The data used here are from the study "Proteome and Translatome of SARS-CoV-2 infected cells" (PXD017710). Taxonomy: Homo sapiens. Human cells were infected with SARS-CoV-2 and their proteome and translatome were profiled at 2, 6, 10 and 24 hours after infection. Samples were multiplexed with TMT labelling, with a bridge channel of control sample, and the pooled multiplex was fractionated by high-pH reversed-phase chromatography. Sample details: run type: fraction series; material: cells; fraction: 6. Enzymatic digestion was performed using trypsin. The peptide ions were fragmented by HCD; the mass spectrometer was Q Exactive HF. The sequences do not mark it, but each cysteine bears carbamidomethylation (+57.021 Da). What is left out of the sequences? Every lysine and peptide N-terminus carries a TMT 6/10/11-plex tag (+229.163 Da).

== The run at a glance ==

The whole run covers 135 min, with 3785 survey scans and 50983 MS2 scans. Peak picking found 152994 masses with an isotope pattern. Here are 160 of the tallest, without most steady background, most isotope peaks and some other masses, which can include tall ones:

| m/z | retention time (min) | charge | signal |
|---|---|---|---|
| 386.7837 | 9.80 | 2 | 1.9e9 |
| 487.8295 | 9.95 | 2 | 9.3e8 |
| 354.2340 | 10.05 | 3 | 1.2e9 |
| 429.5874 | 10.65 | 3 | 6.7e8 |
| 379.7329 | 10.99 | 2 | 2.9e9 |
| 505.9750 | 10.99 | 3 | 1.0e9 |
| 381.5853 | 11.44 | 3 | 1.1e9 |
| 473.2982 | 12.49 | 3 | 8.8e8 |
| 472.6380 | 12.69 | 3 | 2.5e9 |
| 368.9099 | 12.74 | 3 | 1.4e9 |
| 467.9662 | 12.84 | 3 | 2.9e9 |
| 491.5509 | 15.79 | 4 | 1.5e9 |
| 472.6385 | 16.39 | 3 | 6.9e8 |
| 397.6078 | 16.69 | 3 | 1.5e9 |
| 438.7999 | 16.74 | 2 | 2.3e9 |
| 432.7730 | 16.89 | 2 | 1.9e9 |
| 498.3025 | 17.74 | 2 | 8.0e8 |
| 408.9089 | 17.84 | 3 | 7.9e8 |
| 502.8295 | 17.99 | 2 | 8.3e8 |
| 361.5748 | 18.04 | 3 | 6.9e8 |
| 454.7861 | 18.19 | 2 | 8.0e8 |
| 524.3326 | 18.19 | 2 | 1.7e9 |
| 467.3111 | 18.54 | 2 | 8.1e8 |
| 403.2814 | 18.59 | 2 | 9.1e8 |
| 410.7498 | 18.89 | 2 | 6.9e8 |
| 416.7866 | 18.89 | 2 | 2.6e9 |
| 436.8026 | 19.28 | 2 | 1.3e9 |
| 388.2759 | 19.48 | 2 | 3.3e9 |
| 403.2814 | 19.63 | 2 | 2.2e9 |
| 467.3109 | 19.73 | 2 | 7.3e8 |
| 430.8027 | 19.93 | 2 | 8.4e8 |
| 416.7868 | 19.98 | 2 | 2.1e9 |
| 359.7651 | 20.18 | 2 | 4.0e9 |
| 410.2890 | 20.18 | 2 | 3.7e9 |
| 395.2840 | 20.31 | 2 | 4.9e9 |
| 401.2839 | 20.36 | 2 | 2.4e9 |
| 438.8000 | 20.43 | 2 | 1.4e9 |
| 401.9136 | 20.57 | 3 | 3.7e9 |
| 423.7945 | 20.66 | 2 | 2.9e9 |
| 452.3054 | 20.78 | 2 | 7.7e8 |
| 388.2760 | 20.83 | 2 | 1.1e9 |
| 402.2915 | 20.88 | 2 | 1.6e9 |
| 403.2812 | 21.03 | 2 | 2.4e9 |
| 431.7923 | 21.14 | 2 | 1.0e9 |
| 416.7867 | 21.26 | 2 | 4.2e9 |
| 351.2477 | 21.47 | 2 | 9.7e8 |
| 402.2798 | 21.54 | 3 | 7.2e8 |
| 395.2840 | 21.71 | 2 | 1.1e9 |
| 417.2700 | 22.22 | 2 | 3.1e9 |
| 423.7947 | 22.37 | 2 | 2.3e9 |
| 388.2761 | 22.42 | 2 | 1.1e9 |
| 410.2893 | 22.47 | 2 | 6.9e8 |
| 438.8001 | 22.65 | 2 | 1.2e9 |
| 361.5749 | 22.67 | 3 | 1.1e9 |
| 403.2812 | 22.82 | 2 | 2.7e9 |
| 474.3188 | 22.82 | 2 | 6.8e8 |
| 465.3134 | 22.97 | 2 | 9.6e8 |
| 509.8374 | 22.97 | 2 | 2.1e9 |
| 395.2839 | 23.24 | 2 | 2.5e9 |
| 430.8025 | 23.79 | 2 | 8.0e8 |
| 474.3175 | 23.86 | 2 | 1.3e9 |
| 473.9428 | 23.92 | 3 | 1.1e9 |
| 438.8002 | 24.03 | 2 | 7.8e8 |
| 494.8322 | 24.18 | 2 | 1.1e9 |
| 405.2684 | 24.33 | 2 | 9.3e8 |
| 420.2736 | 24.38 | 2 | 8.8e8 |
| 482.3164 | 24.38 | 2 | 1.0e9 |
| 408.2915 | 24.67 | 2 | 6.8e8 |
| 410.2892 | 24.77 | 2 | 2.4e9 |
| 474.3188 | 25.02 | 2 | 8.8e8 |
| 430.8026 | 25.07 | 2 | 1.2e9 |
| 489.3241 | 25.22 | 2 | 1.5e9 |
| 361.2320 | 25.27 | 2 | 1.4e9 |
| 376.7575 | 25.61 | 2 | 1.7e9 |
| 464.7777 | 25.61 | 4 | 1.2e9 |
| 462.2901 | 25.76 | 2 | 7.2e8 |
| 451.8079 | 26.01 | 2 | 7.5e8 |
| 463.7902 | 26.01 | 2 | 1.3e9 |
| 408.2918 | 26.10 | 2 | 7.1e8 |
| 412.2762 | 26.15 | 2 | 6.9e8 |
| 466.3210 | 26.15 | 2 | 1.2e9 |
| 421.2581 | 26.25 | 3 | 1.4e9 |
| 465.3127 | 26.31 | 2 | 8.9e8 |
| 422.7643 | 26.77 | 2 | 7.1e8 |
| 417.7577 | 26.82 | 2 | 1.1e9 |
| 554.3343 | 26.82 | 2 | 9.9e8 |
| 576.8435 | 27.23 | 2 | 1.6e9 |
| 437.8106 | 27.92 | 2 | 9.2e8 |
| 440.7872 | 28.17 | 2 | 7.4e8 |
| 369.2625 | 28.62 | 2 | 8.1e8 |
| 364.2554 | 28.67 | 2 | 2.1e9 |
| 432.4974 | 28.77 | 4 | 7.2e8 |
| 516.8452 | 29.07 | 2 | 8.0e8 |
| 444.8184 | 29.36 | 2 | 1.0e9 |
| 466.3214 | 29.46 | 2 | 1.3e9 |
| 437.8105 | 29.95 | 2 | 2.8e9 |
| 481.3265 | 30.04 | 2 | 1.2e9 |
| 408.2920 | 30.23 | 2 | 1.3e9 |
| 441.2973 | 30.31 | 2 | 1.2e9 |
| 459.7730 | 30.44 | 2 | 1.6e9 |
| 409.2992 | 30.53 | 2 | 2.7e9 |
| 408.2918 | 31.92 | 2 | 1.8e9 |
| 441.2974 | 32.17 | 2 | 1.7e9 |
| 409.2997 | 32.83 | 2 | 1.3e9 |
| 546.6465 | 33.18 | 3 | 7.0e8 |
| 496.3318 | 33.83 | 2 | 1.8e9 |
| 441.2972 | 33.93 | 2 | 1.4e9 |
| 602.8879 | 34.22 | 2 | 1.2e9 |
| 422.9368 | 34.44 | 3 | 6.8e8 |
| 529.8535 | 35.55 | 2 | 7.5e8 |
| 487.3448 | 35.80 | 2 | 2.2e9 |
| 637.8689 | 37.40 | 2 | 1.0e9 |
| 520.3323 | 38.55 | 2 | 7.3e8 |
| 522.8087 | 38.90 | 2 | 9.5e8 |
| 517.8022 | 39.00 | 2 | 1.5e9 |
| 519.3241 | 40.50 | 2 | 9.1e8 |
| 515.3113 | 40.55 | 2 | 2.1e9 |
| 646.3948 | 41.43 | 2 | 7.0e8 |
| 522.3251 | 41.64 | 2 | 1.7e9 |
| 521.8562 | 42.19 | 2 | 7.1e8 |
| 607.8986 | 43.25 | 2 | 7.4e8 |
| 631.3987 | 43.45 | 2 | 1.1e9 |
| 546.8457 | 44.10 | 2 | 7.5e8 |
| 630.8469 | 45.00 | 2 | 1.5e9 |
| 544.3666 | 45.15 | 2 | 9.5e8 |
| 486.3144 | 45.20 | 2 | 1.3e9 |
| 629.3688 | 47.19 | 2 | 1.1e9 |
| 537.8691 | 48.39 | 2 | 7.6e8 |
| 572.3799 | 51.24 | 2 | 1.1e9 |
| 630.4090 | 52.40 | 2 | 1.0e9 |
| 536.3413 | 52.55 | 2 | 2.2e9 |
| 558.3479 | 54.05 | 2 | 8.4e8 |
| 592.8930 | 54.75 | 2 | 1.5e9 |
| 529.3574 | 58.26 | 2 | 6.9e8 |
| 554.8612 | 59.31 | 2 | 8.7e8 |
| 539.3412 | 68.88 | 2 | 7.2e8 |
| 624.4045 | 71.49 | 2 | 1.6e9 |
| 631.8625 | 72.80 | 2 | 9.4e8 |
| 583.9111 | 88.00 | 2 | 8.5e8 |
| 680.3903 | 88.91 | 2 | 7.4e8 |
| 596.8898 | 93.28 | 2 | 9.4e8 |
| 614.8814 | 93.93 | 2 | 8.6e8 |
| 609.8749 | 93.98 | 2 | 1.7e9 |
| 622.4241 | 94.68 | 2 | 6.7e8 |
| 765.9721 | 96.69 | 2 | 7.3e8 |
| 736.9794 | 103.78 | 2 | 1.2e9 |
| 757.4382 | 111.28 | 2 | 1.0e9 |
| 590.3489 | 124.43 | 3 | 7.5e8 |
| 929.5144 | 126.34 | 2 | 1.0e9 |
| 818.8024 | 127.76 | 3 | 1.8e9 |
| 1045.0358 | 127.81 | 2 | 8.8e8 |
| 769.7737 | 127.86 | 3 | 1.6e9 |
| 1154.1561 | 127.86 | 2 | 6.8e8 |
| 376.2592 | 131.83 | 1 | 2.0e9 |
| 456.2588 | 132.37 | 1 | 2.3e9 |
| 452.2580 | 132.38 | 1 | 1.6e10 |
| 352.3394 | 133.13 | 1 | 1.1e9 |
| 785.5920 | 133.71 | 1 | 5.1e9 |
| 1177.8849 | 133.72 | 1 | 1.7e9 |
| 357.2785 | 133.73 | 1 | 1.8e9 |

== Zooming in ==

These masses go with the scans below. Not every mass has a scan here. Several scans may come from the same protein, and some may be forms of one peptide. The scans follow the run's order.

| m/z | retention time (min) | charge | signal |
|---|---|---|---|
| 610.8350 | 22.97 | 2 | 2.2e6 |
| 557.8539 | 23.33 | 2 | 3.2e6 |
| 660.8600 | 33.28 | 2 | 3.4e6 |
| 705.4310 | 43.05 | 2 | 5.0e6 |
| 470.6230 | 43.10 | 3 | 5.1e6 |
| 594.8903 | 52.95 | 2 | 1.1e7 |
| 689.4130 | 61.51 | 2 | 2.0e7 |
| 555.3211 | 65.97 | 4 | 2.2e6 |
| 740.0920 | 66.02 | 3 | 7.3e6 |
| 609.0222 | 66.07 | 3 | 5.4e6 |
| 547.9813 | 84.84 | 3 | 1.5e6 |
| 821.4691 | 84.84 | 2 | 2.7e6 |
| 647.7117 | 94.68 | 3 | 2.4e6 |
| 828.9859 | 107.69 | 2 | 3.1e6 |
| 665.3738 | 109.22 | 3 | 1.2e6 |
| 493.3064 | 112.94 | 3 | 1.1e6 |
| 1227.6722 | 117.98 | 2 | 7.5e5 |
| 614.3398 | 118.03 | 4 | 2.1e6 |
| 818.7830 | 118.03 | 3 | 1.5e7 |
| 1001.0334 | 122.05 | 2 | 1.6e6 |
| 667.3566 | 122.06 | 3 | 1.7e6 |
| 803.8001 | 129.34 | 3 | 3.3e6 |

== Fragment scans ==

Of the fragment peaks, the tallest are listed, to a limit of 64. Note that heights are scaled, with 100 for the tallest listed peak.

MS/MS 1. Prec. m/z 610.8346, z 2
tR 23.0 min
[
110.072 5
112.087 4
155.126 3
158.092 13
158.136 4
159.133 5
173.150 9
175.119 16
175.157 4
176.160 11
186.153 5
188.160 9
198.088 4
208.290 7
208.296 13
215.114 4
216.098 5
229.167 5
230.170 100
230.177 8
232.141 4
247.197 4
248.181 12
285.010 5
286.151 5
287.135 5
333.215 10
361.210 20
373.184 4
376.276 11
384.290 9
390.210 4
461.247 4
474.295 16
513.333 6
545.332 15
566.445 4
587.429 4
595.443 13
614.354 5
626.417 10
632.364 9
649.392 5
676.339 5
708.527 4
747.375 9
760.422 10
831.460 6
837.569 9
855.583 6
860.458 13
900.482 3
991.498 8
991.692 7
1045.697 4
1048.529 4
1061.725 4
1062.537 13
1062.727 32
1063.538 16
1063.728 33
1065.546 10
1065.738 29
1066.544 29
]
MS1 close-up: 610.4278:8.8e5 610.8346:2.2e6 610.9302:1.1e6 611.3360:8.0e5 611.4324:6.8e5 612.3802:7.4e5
What it could be:
* MLASQASAGR | near certain, 99%
From: Integrator complex subunit 1 (INTS1, Q8N201)
Fragment ions:
m/z 112.087: immonium R-NH3
m/z 158.092: y1-NH3+
m/z 175.119: y1+
m/z 198.088: int(SAG-H2O)
m/z 215.114: y2-NH3+
m/z 216.098: int(SAG)
m/z 230.170: whole tag
m/z 232.141: y2+
m/z 286.151: y3-NH3+
m/z 287.135: int(ASQ)
m/z 333.215: a1+
m/z 361.210: b1+
m/z 373.184: y4-NH3+
m/z 390.210: y4+
m/z 461.247: y5+
m/z 474.295: b2+
m/z 545.332: b3+
m/z 614.354: b4-H2O+
m/z 632.364: b4+
m/z 676.339: y7+
m/z 747.375: y8+
m/z 760.422: b5+
m/z 831.460: b6+
m/z 860.458: y9+
m/z 900.482: b7-H2O+

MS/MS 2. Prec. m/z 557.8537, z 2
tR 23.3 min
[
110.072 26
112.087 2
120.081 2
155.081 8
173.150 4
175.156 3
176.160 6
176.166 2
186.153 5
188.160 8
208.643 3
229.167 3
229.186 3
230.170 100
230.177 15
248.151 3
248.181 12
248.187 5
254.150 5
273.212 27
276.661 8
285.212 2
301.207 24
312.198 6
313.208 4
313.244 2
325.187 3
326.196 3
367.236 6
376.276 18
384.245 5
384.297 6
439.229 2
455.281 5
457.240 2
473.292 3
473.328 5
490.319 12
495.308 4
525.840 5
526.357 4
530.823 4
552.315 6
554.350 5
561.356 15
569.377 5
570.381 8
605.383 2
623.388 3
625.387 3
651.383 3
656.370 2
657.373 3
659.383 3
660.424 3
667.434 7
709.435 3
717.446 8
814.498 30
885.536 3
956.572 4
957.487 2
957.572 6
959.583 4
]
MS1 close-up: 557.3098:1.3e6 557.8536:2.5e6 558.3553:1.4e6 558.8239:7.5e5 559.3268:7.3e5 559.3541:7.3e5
What it could be:
* APGVANK | near certain, 99%
From: Coxsackievirus and adenovirus receptor (CXADR, P78310)
Fragment ions:
m/z 230.170: whole tag
m/z 254.150: int(PGV)
m/z 273.212: a1+
m/z 301.207: b1+
m/z 325.187: int(PGVA)
m/z 376.276: y1+
m/z 439.229: int(PGVAN)
m/z 455.281: b3+
m/z 473.292: y2-NH3+
m/z 490.319: y2+
m/z 526.357: a4+
m/z 554.350: b4+
m/z 561.356: y3+
m/z 625.387: b5+
m/z 660.424: y4+
m/z 717.446: y5+
m/z 814.498: y6+

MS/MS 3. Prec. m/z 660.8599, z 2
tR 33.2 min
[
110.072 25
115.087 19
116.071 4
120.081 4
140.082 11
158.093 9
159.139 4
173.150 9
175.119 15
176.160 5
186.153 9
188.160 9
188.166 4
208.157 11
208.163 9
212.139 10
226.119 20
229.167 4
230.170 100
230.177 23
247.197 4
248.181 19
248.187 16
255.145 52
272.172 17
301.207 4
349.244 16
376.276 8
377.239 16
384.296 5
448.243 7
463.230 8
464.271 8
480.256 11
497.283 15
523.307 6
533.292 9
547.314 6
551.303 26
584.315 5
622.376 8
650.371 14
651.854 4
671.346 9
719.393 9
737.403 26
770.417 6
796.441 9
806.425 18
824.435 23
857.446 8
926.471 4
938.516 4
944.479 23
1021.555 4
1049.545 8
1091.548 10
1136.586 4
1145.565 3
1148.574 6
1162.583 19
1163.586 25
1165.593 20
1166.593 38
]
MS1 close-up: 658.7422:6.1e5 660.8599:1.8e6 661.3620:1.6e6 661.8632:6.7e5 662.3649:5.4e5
What it could be:
* FSSVSSPQPR | near certain, 99%
From: NHS-like protein 3 (NHSL3, Q9P206)
Fragment ions:
m/z 120.081: immonium F
m/z 158.093: y1-NH3+
m/z 175.119: y1+
m/z 226.119: int(PQ)
m/z 230.170: whole tag
m/z 255.145: y2-NH3+
m/z 272.172: y2+
m/z 349.244: a1+
m/z 377.239: b1+
m/z 464.271: b2+
m/z 480.256: y4-NH3+
m/z 497.283: y4+
m/z 523.307: a3+
m/z 533.292: b3-H2O+
m/z 551.303: b3+
m/z 584.315: y5+
m/z 622.376: a4+
m/z 650.371: b4+
m/z 651.854: precursor-H2O++
m/z 671.346: y6+
m/z 719.393: b5-H2O+
m/z 737.403: b5+
m/z 770.417: y7+
m/z 796.441: a6+
m/z 806.425: b6-H2O+
m/z 824.435: b6+
m/z 857.446: y8+
m/z 926.471: y9-H2O+
m/z 944.479: y9+
m/z 1021.555: a8+
m/z 1049.545: b8+

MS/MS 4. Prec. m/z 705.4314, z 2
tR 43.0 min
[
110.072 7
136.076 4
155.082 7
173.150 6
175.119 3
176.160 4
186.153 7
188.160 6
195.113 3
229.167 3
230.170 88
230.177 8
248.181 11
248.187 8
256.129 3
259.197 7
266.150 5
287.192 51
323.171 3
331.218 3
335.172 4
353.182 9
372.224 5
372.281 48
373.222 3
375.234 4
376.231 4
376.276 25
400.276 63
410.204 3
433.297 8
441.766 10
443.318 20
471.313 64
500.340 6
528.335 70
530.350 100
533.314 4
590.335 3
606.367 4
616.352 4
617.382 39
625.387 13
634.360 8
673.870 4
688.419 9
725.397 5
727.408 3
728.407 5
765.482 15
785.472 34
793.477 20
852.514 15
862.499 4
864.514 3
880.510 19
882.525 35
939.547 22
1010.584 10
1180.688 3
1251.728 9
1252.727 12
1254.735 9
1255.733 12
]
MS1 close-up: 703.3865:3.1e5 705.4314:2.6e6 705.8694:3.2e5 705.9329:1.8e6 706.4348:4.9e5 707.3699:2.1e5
What it could be:
* GLAGPPASPGK | near certain, 99%
From: NHS-like protein 3 (NHSL3, Q9P206)
Fragment ions:
m/z 155.082: int(GP)
m/z 195.113: int(PP)
m/z 230.170: whole tag
m/z 256.129: int(PAS)
m/z 259.197: a1+
m/z 266.150: int(PPA)
m/z 287.192: b1+
m/z 323.171: int(AGPP)
m/z 353.182: int(PPAS)
m/z 372.281: a2+
m/z 376.276: y1+
m/z 400.276: b2+
m/z 410.204: int(PASPG)
m/z 433.297: y2+
m/z 441.766: y7++
m/z 443.318: a3+
m/z 471.313: b3+
m/z 500.340: a4+
m/z 528.335: b4+
m/z 530.350: y3+
m/z 617.382: y4+
m/z 625.387: b5+
m/z 688.419: y5+
m/z 765.482: a7+
m/z 785.472: y6+
m/z 793.477: b7+
m/z 852.514: a8+
m/z 862.499: b8-H2O+
m/z 864.514: y7-H2O+
m/z 880.510: b8+
m/z 882.525: y7+
m/z 939.547: y8+
m/z 1010.584: y9+

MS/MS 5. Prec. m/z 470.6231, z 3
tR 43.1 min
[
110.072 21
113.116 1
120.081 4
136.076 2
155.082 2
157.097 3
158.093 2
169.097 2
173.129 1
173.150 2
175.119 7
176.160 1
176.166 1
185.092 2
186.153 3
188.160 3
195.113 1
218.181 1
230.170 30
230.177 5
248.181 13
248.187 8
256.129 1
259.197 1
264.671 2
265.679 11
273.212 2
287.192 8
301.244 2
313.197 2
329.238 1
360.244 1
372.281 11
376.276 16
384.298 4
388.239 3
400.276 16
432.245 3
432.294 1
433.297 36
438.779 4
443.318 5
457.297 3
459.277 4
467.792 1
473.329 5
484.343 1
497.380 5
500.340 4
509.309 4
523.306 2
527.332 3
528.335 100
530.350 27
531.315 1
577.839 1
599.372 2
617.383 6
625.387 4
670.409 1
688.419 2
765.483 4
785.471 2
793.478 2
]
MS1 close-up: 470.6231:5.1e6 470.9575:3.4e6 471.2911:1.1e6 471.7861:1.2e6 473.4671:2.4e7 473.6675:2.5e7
Same neutral mass as scan 4, at another charge and at about the same time. The peaks in common include scan 4's b5+, b7+, y1+, y2+, y3+, y4+, y5+ and y6+.
What it could be:
* GLAGPPASPGK | near certain, 99%
From: NHS-like protein 3 (NHSL3, Q9P206)
Fragment ions:
m/z 155.082: int(GP)
m/z 157.097: int(SP-CO)
m/z 169.097: int(PA)
m/z 185.092: int(SP)
m/z 195.113: int(PP)
m/z 230.170: whole tag
m/z 256.129: int(PAS)
m/z 259.197: a1+
m/z 265.679: y3++
m/z 287.192: b1+
m/z 372.281: a2+
m/z 376.276: y1+
m/z 400.276: b2+
m/z 433.297: y2+
m/z 443.318: a3+
m/z 500.340: a4+
m/z 528.335: b4+
m/z 530.350: y3+
m/z 599.372: y4-H2O+
m/z 617.383: y4+
m/z 625.387: b5+
m/z 670.409: y5-H2O+
m/z 688.419: y5+
m/z 765.483: a7+
m/z 785.471: y6+
m/z 793.478: b7+

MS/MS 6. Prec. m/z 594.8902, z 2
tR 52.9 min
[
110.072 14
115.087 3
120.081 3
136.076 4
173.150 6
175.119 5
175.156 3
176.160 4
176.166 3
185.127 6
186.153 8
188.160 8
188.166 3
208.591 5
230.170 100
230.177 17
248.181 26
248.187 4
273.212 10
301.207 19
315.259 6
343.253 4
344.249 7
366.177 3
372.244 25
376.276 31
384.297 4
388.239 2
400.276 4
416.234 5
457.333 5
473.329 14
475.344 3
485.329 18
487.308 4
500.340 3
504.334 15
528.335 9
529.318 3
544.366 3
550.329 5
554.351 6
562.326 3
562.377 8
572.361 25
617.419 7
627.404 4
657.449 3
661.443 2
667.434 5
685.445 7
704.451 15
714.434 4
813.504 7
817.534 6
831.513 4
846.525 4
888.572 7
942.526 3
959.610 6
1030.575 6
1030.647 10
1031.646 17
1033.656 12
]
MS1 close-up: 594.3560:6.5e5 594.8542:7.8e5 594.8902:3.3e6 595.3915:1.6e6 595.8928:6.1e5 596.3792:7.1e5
What it could be:
* AALSIQK | near certain, 99%
From: Unconventional myosin-VIIb (MYO7B, Q6PIF6) (or a close relative)
Fragment ions:
m/z 230.170: whole tag
m/z 273.212: a1+
m/z 301.207: b1+
m/z 344.249: a2+
m/z 372.244: b2+
m/z 376.276: y1+
m/z 457.333: a3+
m/z 485.329: b3+
m/z 487.308: y2-NH3+
m/z 504.334: y2+
m/z 544.366: a4+
m/z 554.351: b4-H2O+
m/z 572.361: b4+
m/z 617.419: y3+
m/z 657.449: a5+
m/z 667.434: b5-H2O+
m/z 685.445: b5+
m/z 704.451: y4+
m/z 813.504: b6+
m/z 817.534: y5+
m/z 888.572: y6+

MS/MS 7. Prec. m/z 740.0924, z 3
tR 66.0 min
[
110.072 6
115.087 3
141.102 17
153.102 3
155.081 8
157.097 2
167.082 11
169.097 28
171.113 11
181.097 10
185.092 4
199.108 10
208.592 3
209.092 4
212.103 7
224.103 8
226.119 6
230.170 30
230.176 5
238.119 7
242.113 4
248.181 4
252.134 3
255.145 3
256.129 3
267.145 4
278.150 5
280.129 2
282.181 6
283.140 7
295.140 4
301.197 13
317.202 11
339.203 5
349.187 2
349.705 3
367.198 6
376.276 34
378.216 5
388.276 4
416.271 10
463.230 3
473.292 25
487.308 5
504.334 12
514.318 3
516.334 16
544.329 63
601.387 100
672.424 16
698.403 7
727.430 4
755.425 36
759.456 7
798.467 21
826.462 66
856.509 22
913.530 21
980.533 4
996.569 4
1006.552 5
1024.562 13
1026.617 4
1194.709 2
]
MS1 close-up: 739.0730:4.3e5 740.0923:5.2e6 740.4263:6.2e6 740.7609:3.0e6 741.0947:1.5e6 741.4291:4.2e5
What it could be:
* SVGAPGGAPTPALGPSAPQK | near certain, 99%
From: NHS-like protein 3 (NHSL3, Q9P206)
Fragment ions:
m/z 141.102: int(AP-CO)
m/z 155.081: int(PG)
m/z 157.097: int(VG)
m/z 167.082: int(PS-H2O)
m/z 169.097: int(AP)
m/z 171.113: int(LG)
m/z 181.097: int(PT-H2O)
m/z 185.092: int(PS)
m/z 199.108: int(PT)
m/z 212.103: int(PGG)
m/z 224.103: int(GPS-H2O)
m/z 226.119: int(PQ)
m/z 230.170: whole tag
m/z 238.119: int(PSA-H2O)
m/z 242.113: int(GPS)
m/z 256.129: int(PSA)
m/z 282.181: int(PAL)
m/z 283.140: int(GAPG)
m/z 301.197: y3++
m/z 317.202: b1+
m/z 339.203: int(PALG)
m/z 367.198: int(APTP)
m/z 376.276: y1+
m/z 388.276: a2+
m/z 416.271: b2+
m/z 473.292: b3+
m/z 487.308: y2-NH3+
m/z 504.334: y2+
m/z 516.334: a4+
m/z 544.329: b4+
m/z 601.387: y3+
m/z 672.424: y4+
m/z 698.403: b6+
m/z 727.430: a7+
m/z 755.425: b7+
m/z 759.456: y5+
m/z 798.467: a8+
m/z 826.462: b8+
m/z 856.509: y6+
m/z 913.530: y7+
m/z 996.569: a10+
m/z 1006.552: b10-H2O+
m/z 1024.562: b10+
m/z 1026.617: y8+
m/z 1194.709: y10+

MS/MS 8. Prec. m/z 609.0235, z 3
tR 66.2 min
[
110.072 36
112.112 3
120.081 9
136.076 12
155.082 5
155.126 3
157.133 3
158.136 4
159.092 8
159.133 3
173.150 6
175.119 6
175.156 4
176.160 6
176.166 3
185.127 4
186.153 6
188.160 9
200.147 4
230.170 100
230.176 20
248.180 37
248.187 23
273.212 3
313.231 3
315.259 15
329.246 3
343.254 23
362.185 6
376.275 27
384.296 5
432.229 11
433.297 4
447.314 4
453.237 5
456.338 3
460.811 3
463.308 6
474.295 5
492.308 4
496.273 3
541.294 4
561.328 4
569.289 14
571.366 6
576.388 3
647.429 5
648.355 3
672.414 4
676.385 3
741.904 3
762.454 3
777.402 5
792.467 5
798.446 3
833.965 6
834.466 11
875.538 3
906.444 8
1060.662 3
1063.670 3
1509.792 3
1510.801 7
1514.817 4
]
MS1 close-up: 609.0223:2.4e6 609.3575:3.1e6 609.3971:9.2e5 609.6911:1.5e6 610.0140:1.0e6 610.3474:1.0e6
What it could be:
* LMSSEEWKK | near certain, 99%
From: Unconventional myosin-VIIb (MYO7B, Q6PIF6)
Fragment ions:
m/z 159.092: immonium W
m/z 230.170: whole tag
m/z 315.259: a1+
m/z 343.254: b1+
m/z 376.275: y1+
m/z 474.295: b2+
m/z 561.328: b3+
m/z 648.355: b4+
m/z 676.385: y7++
m/z 741.904: y8++
m/z 777.402: b5+
m/z 906.444: b6+

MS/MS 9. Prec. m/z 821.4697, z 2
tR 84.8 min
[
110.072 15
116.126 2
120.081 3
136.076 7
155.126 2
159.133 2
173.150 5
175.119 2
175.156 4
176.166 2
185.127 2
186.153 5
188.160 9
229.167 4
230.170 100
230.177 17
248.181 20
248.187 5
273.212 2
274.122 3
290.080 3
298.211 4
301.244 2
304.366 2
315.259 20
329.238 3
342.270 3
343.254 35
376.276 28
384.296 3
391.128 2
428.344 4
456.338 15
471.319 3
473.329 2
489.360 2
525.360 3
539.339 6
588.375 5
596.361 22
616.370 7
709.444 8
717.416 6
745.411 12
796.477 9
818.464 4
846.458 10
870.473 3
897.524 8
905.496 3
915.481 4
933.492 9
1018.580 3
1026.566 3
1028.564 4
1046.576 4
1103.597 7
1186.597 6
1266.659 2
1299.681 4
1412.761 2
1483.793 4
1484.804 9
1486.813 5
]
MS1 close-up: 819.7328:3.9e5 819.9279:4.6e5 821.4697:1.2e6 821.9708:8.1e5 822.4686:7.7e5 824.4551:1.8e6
What it could be:
* LLCETSLGYK | near certain, 99%
From: Unconventional myosin-VIIb (MYO7B, Q6PIF6) (or a close relative)
Fragment ions:
m/z 136.076: immonium Y
m/z 230.170: whole tag
m/z 274.122: int(LC)
m/z 290.080: int(CE)
m/z 315.259: a1+
m/z 343.254: b1+
m/z 376.276: y1+
m/z 391.128: int(CET)
m/z 428.344: a2+
m/z 456.338: b2+
m/z 539.339: y2+
m/z 588.375: a3+
m/z 596.361: y3+
m/z 616.370: b3+
m/z 709.444: y4+
m/z 717.416: a4+
m/z 745.411: b4+
m/z 796.477: y5+
m/z 818.464: a5+
m/z 846.458: b5+
m/z 897.524: y6+
m/z 905.496: a6+
m/z 915.481: b6-H2O+
m/z 933.492: b6+
m/z 1018.580: a7+
m/z 1026.566: y7+
m/z 1028.564: b7-H2O+
m/z 1046.576: b7+
m/z 1103.597: b8+
m/z 1186.597: y8+
m/z 1266.659: b9+
m/z 1299.681: y9+

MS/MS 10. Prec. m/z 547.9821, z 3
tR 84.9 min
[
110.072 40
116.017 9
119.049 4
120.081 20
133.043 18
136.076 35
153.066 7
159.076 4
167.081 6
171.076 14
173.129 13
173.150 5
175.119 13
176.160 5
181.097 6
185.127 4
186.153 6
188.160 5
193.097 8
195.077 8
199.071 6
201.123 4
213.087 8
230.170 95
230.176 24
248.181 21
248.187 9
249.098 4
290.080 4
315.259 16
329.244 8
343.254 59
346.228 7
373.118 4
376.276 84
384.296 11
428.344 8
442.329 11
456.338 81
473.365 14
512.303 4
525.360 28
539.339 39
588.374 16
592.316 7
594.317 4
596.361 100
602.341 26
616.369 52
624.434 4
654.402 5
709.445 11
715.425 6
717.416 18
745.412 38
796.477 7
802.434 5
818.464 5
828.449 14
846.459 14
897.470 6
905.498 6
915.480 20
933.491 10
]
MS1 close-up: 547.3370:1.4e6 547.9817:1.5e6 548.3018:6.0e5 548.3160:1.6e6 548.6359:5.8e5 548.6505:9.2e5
The same neutral mass as scan 9, in a different charge state and at about the same time. Recurring here: scan 9's b4+, b5+, b6+, y1+, y2+, y3+, y4+ and y5+.
What it could be:
* LLCETSLGYK | near certain, 99%
From: Unconventional myosin-VIIb (MYO7B, Q6PIF6) (or a close relative)
Fragment ions:
m/z 133.043: immonium C(cam)
m/z 136.076: immonium Y
m/z 173.129: int(SL-CO)
m/z 201.123: int(SL)
m/z 230.170: whole tag
m/z 290.080: int(CE)
m/z 315.259: a1+
m/z 343.254: b1+
m/z 376.276: y1+
m/z 428.344: a2+
m/z 456.338: b2+
m/z 539.339: y2+
m/z 588.374: a3+
m/z 596.361: y3+
m/z 616.369: b3+
m/z 709.445: y4+
m/z 717.416: a4+
m/z 745.412: b4+
m/z 796.477: y5+
m/z 818.464: a5+
m/z 828.449: b5-H2O+
m/z 846.459: b5+
m/z 905.498: a6+
m/z 915.480: b6-H2O+
m/z 933.491: b6+

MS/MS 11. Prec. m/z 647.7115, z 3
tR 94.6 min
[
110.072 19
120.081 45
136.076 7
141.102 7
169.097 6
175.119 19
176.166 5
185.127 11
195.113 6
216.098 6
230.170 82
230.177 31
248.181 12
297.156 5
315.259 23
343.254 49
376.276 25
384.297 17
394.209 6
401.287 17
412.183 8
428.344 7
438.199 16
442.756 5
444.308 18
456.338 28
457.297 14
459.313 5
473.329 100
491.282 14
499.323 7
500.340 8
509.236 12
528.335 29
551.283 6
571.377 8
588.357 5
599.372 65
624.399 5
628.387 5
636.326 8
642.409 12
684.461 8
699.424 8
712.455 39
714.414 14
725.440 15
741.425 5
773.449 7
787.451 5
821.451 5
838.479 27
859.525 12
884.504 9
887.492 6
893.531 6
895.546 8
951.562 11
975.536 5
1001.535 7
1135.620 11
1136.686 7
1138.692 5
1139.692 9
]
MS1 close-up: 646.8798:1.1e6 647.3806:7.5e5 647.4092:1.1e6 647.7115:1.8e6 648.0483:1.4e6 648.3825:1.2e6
What it could be:
* INAAIFTPPAQDPK | near certain, 99%
From: Unconventional myosin-VIIb (MYO7B, Q6PIF6)
Fragment ions:
m/z 120.081: immonium F
m/z 141.102: int(PA-CO)
m/z 169.097: int(PA)
m/z 185.127: int(AI)
m/z 195.113: int(PP)
m/z 230.170: whole tag
m/z 297.156: int(PAQ)
m/z 315.259: a1+
m/z 343.254: b1+
m/z 376.276: y1+
m/z 394.209: int(PPAQ)
m/z 412.183: int(PAQD)
m/z 442.756: y6++
m/z 457.297: b2+
m/z 473.329: y2+
m/z 491.282: y7++
m/z 500.340: a3+
m/z 509.236: int(PPAQD)
m/z 528.335: b3+
m/z 571.377: a4+
m/z 588.357: y3+
m/z 599.372: b4+
m/z 684.461: a5+
m/z 712.455: b5+
m/z 787.451: y5+
m/z 859.525: b6+
m/z 884.504: y6+

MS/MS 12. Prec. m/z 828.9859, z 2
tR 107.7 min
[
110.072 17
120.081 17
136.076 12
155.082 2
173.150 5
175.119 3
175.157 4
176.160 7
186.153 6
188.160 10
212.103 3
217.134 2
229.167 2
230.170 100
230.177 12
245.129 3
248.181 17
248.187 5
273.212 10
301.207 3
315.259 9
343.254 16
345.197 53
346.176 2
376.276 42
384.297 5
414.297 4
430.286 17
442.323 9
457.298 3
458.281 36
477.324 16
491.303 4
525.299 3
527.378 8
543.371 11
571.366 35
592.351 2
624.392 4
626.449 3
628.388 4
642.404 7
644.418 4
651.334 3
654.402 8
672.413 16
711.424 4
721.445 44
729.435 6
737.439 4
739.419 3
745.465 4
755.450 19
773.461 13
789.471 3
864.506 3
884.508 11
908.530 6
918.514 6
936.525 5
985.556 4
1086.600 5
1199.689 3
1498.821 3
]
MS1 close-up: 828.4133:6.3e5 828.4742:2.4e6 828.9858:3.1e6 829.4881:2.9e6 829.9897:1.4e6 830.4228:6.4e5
What it could be:
* DLLTTYPFTK | near certain, 99%
From: Unconventional myosin-VIIb (MYO7B, Q6PIF6)
Fragment ions:
m/z 120.081: immonium F
m/z 136.076: immonium Y
m/z 217.134: int(PF-CO)
m/z 230.170: whole tag
m/z 245.129: int(PF)
m/z 345.197: b1+
m/z 346.176: int(PFT)
m/z 376.276: y1+
m/z 430.286: a2+
m/z 458.281: b2+
m/z 477.324: y2+
m/z 543.371: a3+
m/z 571.366: b3+
m/z 624.392: y3+
m/z 644.418: a4+
m/z 654.402: b4-H2O+
m/z 672.413: b4+
m/z 721.445: y4+
m/z 745.465: a5+
m/z 755.450: b5-H2O+
m/z 773.461: b5+
m/z 884.508: y5+
m/z 908.530: a6+
m/z 918.514: b6-H2O+
m/z 936.525: b6+
m/z 985.556: y6+
m/z 1086.600: y7+
m/z 1199.689: y8+

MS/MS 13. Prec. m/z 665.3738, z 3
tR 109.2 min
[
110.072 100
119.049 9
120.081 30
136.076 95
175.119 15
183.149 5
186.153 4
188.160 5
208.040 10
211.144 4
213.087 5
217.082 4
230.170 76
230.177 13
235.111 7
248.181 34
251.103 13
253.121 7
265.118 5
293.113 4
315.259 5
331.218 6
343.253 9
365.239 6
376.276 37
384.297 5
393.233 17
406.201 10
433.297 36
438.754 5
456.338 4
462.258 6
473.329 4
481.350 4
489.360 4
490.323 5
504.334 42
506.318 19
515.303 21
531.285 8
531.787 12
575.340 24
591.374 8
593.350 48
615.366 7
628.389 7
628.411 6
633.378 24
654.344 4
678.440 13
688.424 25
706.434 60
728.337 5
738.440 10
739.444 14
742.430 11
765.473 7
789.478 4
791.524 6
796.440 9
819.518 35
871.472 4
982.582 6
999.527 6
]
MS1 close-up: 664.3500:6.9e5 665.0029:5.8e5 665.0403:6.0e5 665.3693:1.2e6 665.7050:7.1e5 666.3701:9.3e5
What it could be:
* LGDLNEAGMVHNLLIR | very likely, 90%
From: Unconventional myosin-VIIb (MYO7B, Q6PIF6)
Fragment ions:
m/z 110.072: immonium H
m/z 175.119: y1+
m/z 230.170: whole tag
m/z 315.259: a1+
m/z 343.253: b1+
m/z 515.303: b3+
m/z 628.389: b4+
m/z 628.411: y5+
m/z 742.430: b5+
m/z 765.473: y6+
m/z 871.472: b6+
m/z 999.527: b8+
Likely co-fragmented peptide: YISLIYTNYEAGK (3+, m/z 665.04): y1+ 376.276, y2+ 433.297, y3+ 504.334, b2+ 506.318, b3+ 593.350, y4+ 633.378, b4+ 706.434, y5+ 796.440, b5+ 819.518, b6+ 982.582

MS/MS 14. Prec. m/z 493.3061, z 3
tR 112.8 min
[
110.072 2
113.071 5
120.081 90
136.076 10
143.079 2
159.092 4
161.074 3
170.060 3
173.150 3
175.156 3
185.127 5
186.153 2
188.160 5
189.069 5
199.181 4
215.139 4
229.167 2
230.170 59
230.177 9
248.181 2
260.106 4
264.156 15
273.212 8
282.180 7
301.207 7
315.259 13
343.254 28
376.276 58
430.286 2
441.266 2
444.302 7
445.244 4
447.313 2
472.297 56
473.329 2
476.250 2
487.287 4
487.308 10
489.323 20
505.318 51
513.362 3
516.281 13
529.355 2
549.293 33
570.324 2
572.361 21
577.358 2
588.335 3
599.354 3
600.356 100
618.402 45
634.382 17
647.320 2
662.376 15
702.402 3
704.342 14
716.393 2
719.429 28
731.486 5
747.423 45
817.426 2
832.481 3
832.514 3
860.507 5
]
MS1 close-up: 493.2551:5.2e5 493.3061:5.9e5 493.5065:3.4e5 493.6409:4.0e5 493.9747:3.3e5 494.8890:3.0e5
What it could be:
* IEQFLLEK | near certain, 99%
From: Unconventional myosin-VIIb (MYO7B, Q6PIF6)
Fragment ions:
m/z 120.081: immonium F
m/z 230.170: whole tag
m/z 315.259: a1+
m/z 343.254: b1+
m/z 376.276: y1+
m/z 444.302: a2+
m/z 472.297: b2+
m/z 487.308: y2-H2O+
m/z 505.318: y2+
m/z 572.361: a3+
m/z 600.356: b3+
m/z 618.402: y3+
m/z 719.429: a4+
m/z 731.486: y4+
m/z 747.423: b4+
m/z 832.514: a5+
m/z 860.507: b5+

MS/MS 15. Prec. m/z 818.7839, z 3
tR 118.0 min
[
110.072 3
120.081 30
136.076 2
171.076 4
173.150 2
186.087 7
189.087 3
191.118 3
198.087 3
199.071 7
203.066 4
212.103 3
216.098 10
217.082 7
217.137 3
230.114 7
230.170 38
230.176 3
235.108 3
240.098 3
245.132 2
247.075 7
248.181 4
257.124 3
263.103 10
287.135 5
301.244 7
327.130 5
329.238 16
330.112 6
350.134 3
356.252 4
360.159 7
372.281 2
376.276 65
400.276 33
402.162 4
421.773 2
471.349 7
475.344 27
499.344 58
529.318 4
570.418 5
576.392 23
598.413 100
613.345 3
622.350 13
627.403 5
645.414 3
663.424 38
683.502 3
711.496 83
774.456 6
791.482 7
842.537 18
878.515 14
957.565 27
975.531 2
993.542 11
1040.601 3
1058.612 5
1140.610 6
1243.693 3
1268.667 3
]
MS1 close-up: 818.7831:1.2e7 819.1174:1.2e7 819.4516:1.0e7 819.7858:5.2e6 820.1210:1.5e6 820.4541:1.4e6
What it could be:
* VAVVLMDTQGAFDSQSTVK | near certain, 99%
From: Atlastin-3 (ATL3, Q6DD88)
Fragment ions:
m/z 120.081: immonium F
m/z 171.076: int(ST-H2O)
m/z 186.087: int(QG)
m/z 189.087: int(ST)
m/z 198.087: int(SQ-H2O)
m/z 199.071: int(DT-H2O)
m/z 203.066: int(DS)
m/z 212.103: int(TQ-H2O)
m/z 216.098: int(SQ)
m/z 217.082: int(DT)
m/z 217.137: int(LM-CO)
m/z 230.114: int(TQ)
m/z 230.170: whole tag
m/z 235.108: int(FD-CO)
m/z 245.132: int(LM)
m/z 247.075: int(MD)
m/z 257.124: int(QGA)
m/z 263.103: int(FD)
m/z 287.135: int(TQG)
m/z 301.244: a1+
m/z 329.238: b1+
m/z 350.134: int(FDS)
m/z 360.159: int(LMD)
m/z 372.281: a2+
m/z 376.276: y1+
m/z 400.276: b2+
m/z 402.162: int(DTQG)
m/z 471.349: a3+
m/z 475.344: y2+
m/z 499.344: b3+
m/z 570.418: a4+
m/z 576.392: y3+
m/z 598.413: b4+
m/z 645.414: y4-H2O+
m/z 663.424: y4+
m/z 683.502: a5+
m/z 711.496: b5+
m/z 774.456: y5-NH3+
m/z 791.482: y5+
m/z 842.537: b6+
m/z 878.515: y6+
m/z 957.565: b7+
m/z 975.531: y7-H2O+
m/z 993.542: y7+
m/z 1040.601: b8-H2O+
m/z 1058.612: b8+
m/z 1140.610: y8+
m/z 1243.693: b10+
m/z 1268.667: y10+

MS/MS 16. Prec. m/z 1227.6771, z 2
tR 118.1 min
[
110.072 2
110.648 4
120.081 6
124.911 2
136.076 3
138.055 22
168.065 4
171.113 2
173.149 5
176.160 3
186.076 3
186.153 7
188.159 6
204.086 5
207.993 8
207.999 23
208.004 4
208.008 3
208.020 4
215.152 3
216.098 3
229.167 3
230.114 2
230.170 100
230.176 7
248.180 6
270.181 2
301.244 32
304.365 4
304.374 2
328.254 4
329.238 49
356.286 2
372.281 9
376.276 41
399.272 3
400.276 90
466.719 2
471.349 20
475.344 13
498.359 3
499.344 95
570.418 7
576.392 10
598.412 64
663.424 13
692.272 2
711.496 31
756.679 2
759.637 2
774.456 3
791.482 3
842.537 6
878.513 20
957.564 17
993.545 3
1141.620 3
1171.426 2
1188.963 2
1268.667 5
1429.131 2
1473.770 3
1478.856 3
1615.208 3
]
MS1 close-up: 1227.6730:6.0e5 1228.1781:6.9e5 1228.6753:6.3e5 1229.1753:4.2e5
Same neutral mass as scan 15, at another charge and at about the same time. Recurring here: scan 15's y1+, y2+, y3+, y4+, y5+, y6+, y7+ and y10+.
What it could be:
* VAVVLMDTQGAFDSQSTVK | near certain, 99%
From: Atlastin-3 (ATL3, Q6DD88)
Fragment ions:
m/z 120.081: immonium F
m/z 171.113: int(AV)
m/z 216.098: int(SQ)
m/z 230.114: int(TQ)
m/z 230.170: whole tag
m/z 270.181: int(AVV)
m/z 301.244: a1+
m/z 329.238: b1+
m/z 372.281: a2+
m/z 376.276: y1+
m/z 400.276: b2+
m/z 471.349: a3+
m/z 475.344: y2+
m/z 499.344: b3+
m/z 570.418: a4+
m/z 576.392: y3+
m/z 598.412: b4+
m/z 663.424: y4+
m/z 711.496: b5+
m/z 774.456: y5-NH3+
m/z 791.482: y5+
m/z 842.537: b6+
m/z 878.513: y6+
m/z 957.564: b7+
m/z 993.545: y7+
m/z 1268.667: y10+

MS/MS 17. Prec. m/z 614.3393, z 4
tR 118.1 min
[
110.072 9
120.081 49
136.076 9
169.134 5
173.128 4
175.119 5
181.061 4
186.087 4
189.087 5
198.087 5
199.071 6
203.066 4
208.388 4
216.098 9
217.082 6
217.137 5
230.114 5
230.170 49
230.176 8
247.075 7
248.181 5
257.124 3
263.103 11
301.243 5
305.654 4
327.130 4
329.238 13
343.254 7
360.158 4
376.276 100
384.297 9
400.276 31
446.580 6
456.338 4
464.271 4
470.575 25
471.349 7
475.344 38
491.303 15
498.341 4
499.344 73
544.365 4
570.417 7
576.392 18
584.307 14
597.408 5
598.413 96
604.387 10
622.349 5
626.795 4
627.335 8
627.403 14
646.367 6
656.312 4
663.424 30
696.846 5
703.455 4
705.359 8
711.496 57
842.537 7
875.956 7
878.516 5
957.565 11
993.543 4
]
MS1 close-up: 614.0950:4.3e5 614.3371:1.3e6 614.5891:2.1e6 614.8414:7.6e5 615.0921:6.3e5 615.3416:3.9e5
The same neutral mass as scan 15, at another charge and at about the same time. Recurring here: scan 15's b6+, b7+, y1+, y2+, y3+, y4+, y6+ and y7+.
What it could be:
* VAVVLMDTQGAFDSQSTVK | near certain, 99%
From: Atlastin-3 (ATL3, Q6DD88)
Fragment ions:
m/z 120.081: immonium F
m/z 186.087: int(QG)
m/z 189.087: int(ST)
m/z 198.087: int(SQ-H2O)
m/z 199.071: int(DT-H2O)
m/z 203.066: int(DS)
m/z 216.098: int(SQ)
m/z 217.082: int(DT)
m/z 230.114: int(TQ)
m/z 230.170: whole tag
m/z 247.075: int(MD)
m/z 257.124: int(QGA)
m/z 263.103: int(FD)
m/z 301.243: a1+
m/z 329.238: b1+
m/z 360.158: int(LMD)
m/z 376.276: y1+
m/z 400.276: b2+
m/z 471.349: a3+
m/z 475.344: y2+
m/z 499.344: b3+
m/z 570.417: a4+
m/z 576.392: y3+
m/z 598.413: b4+
m/z 663.424: y4+
m/z 711.496: b5+
m/z 842.537: b6+
m/z 878.516: y6+
m/z 957.565: b7+
m/z 993.543: y7+

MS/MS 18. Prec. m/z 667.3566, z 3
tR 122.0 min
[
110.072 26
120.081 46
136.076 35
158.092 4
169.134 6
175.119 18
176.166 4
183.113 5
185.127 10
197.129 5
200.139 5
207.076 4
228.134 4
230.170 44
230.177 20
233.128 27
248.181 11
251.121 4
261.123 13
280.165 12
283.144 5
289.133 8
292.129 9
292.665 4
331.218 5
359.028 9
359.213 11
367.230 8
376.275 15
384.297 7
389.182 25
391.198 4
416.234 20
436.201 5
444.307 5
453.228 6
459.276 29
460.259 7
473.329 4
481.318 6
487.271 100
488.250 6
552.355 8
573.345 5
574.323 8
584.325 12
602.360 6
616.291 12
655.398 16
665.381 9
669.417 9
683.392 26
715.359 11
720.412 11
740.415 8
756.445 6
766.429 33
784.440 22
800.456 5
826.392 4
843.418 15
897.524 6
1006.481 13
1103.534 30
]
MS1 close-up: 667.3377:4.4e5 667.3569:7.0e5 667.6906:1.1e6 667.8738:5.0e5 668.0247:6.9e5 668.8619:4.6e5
What it could be:
* EGAPVTLPYQVYFMR | near certain, 99%
From: Unconventional myosin-VIIb (MYO7B, Q6PIF6)
Fragment ions:
m/z 120.081: immonium F
m/z 136.076: immonium Y
m/z 158.092: y1-NH3+
m/z 169.134: int(PV-CO)
m/z 175.119: y1+
m/z 197.129: int(PV)
m/z 200.139: int(QV-CO)
m/z 228.134: int(QV)
m/z 230.170: whole tag
m/z 233.128: int(PY-CO)
m/z 261.123: int(PY)
m/z 289.133: y2-NH3+
m/z 292.129: int(YQ)
m/z 331.218: a1+
m/z 359.213: b1+
m/z 389.182: int(PYQ)
m/z 391.198: int(YQV)
m/z 416.234: b2+
m/z 436.201: y3-NH3+
m/z 453.228: y3+
m/z 459.276: a3+
m/z 487.271: b3+
m/z 488.250: int(PYQV)
m/z 584.325: b4+
m/z 616.291: y4+
m/z 655.398: a5+
m/z 665.381: b5-H2O+
m/z 683.392: b5+
m/z 715.359: y5+
m/z 756.445: a6+
m/z 766.429: b6-H2O+
m/z 784.440: b6+
m/z 826.392: y6-NH3+
m/z 843.418: y6+
m/z 897.524: b7+
m/z 1006.481: y7+
m/z 1103.534: y8+

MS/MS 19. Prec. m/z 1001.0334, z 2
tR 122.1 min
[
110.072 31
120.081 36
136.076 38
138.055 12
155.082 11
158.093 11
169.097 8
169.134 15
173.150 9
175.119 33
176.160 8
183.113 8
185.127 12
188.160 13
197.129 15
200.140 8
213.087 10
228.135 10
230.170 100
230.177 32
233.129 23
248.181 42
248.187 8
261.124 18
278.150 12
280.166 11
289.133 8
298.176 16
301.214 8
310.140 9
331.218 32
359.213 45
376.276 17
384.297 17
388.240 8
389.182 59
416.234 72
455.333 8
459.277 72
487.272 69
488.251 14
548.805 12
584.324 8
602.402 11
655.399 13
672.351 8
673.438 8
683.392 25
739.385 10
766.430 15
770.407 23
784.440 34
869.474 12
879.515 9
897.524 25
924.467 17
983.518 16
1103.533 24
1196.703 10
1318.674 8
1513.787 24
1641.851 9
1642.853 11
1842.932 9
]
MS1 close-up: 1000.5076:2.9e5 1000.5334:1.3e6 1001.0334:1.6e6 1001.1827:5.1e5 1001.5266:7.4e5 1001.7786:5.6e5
What it could be:
* EGAPVTLPYQVYFMR at M+1 | near certain, 99%
From: Unconventional myosin-VIIb (MYO7B, Q6PIF6)
Fragment ions:
m/z 120.081: immonium F
m/z 136.076: immonium Y
m/z 158.093: y1-NH3+
m/z 169.097: int(AP)
m/z 169.134: int(PV-CO)
m/z 175.119: y1+
m/z 197.129: int(PV)
m/z 200.140: int(QV-CO)
m/z 228.135: int(QV)
m/z 230.170: whole tag
m/z 233.129: int(PY-CO)
m/z 261.124: int(PY)
m/z 280.166: int(PVT-H2O)
m/z 289.133: y2-NH3+
m/z 298.176: int(PVT)
m/z 331.218: a1+
m/z 359.213: b1+
m/z 388.240: a2+
m/z 389.182: int(PYQ)
m/z 416.234: b2+
m/z 459.277: a3+
m/z 487.272: b3+
m/z 488.251: int(PYQV)
m/z 584.324: b4+
m/z 655.399: a5+
m/z 683.392: b5+
m/z 766.430: b6-H2O+
m/z 784.440: b6+
m/z 879.515: b7-H2O+
m/z 897.524: b7+
m/z 1103.533: y8+
m/z 1513.787: y12+
m/z 1641.851: y14+
m/z 1642.853: y14+ isotope

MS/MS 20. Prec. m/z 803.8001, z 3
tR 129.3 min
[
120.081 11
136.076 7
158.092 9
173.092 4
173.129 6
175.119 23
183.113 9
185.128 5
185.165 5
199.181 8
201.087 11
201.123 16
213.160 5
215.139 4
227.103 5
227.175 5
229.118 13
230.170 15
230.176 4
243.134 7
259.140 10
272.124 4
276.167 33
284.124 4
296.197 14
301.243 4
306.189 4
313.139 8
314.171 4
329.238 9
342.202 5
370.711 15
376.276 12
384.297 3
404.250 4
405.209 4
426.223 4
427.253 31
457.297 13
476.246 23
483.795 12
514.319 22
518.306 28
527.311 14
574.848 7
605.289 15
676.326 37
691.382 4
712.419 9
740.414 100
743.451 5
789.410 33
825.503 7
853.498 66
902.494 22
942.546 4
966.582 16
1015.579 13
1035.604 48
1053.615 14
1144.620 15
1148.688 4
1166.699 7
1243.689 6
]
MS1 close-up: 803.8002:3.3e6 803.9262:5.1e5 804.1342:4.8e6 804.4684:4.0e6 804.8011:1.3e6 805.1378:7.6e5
What it could be:
* VQGPELISLVELILAEAETR | near certain, 99%
From: Integrator complex subunit 1 (INTS1, Q8N201)
Fragment ions:
m/z 158.092: y1-NH3+
m/z 173.092: int(AE-CO)
m/z 173.129: int(IS-CO)
m/z 175.119: y1+
m/z 183.113: int(IS-H2O)
m/z 185.128: int(LA)
m/z 185.165: int(LV-CO)
m/z 199.181: int(LI-CO)
m/z 201.087: int(AE)
m/z 201.123: int(IS)
m/z 213.160: int(LV)
m/z 215.139: int(EL-CO)
m/z 227.103: int(PE)
m/z 227.175: int(LI)
m/z 229.118: int(VE)
m/z 230.170: whole tag
m/z 243.134: int(EL)
m/z 259.140: y2-NH3+
m/z 272.124: int(AEA)
m/z 276.167: y2+
m/z 284.124: int(GPE)
m/z 301.243: a1+
m/z 314.171: int(LAE)
m/z 329.238: b1+
m/z 342.202: int(LVE)
m/z 405.209: y3+
m/z 427.253: int(ILAE)
m/z 457.297: b2+
m/z 476.246: y4+
m/z 514.319: b3+
m/z 605.289: y5+
m/z 676.326: y6+
m/z 712.419: a5+
m/z 740.414: b5+
m/z 789.410: y7+
m/z 825.503: a6+
m/z 853.498: b6+
m/z 902.494: y8+
m/z 966.582: b7+
m/z 1015.579: y9+
m/z 1035.604: b8-H2O+
m/z 1053.615: b8+
m/z 1144.620: y10+
m/z 1148.688: b9-H2O+
m/z 1166.699: b9+
m/z 1243.689: y11+

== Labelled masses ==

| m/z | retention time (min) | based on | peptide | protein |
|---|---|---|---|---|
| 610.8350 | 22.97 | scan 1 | MLASQASAGR | INTS1 |
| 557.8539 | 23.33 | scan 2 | APGVANK | CXADR |
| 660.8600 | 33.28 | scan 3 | FSSVSSPQPR | NHSL3 |
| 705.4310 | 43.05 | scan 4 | GLAGPPASPGK | NHSL3 |
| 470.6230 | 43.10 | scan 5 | GLAGPPASPGK | NHSL3 |
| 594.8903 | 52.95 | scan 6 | AALSIQK | MYO7B (or a close relative) |
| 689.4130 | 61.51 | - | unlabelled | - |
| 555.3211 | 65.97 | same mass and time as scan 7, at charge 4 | SVGAPGGAPTPALGPSAPQK | NHSL3 |
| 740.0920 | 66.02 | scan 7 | SVGAPGGAPTPALGPSAPQK | NHSL3 |
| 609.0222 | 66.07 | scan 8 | LMSSEEWKK | MYO7B |
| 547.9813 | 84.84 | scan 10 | LLCETSLGYK | MYO7B (or a close relative) |
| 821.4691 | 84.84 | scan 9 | LLCETSLGYK | MYO7B (or a close relative) |
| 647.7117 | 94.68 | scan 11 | INAAIFTPPAQDPK | MYO7B |
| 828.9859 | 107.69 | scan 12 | DLLTTYPFTK | MYO7B |
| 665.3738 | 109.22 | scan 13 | LGDLNEAGMVHNLLIR | MYO7B |
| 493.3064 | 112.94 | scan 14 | IEQFLLEK | MYO7B |
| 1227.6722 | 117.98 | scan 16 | VAVVLMDTQGAFDSQSTVK | ATL3 |
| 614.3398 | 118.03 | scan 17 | VAVVLMDTQGAFDSQSTVK | ATL3 |
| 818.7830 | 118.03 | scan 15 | VAVVLMDTQGAFDSQSTVK | ATL3 |
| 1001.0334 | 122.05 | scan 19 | EGAPVTLPYQVYFMR at M+1 | MYO7B |
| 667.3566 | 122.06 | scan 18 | EGAPVTLPYQVYFMR | MYO7B |
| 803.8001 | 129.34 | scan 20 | VQGPELISLVELILAEAETR | INTS1 |

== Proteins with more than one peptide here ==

- Scans 1 and 20: 2 peptides of Integrator complex subunit 1 (INTS1, Q8N201). These scans cover residues 1483-1492 and 1727-1746 of its 2190 residues.
- Scans 3, 4, 5 and 7: 3 peptides of NHS-like protein 3 (NHSL3, Q9P206). These scans cover residues 337-346, 538-548 and 832-851 of its 1035 residues.
- Scans 6, 8, 9, 10, 11, 12, 13, 14, 18 and 19: 8 peptides of Unconventional myosin-VIIb (MYO7B, Q6PIF6). These scans cover residues 73-88, 232-239, 414-427, 766-772, 1878-1892, 1968-1976, 2044-2053 and 2077-2086 of its 2116 residues. 2 of the peptides could also come from a close relative.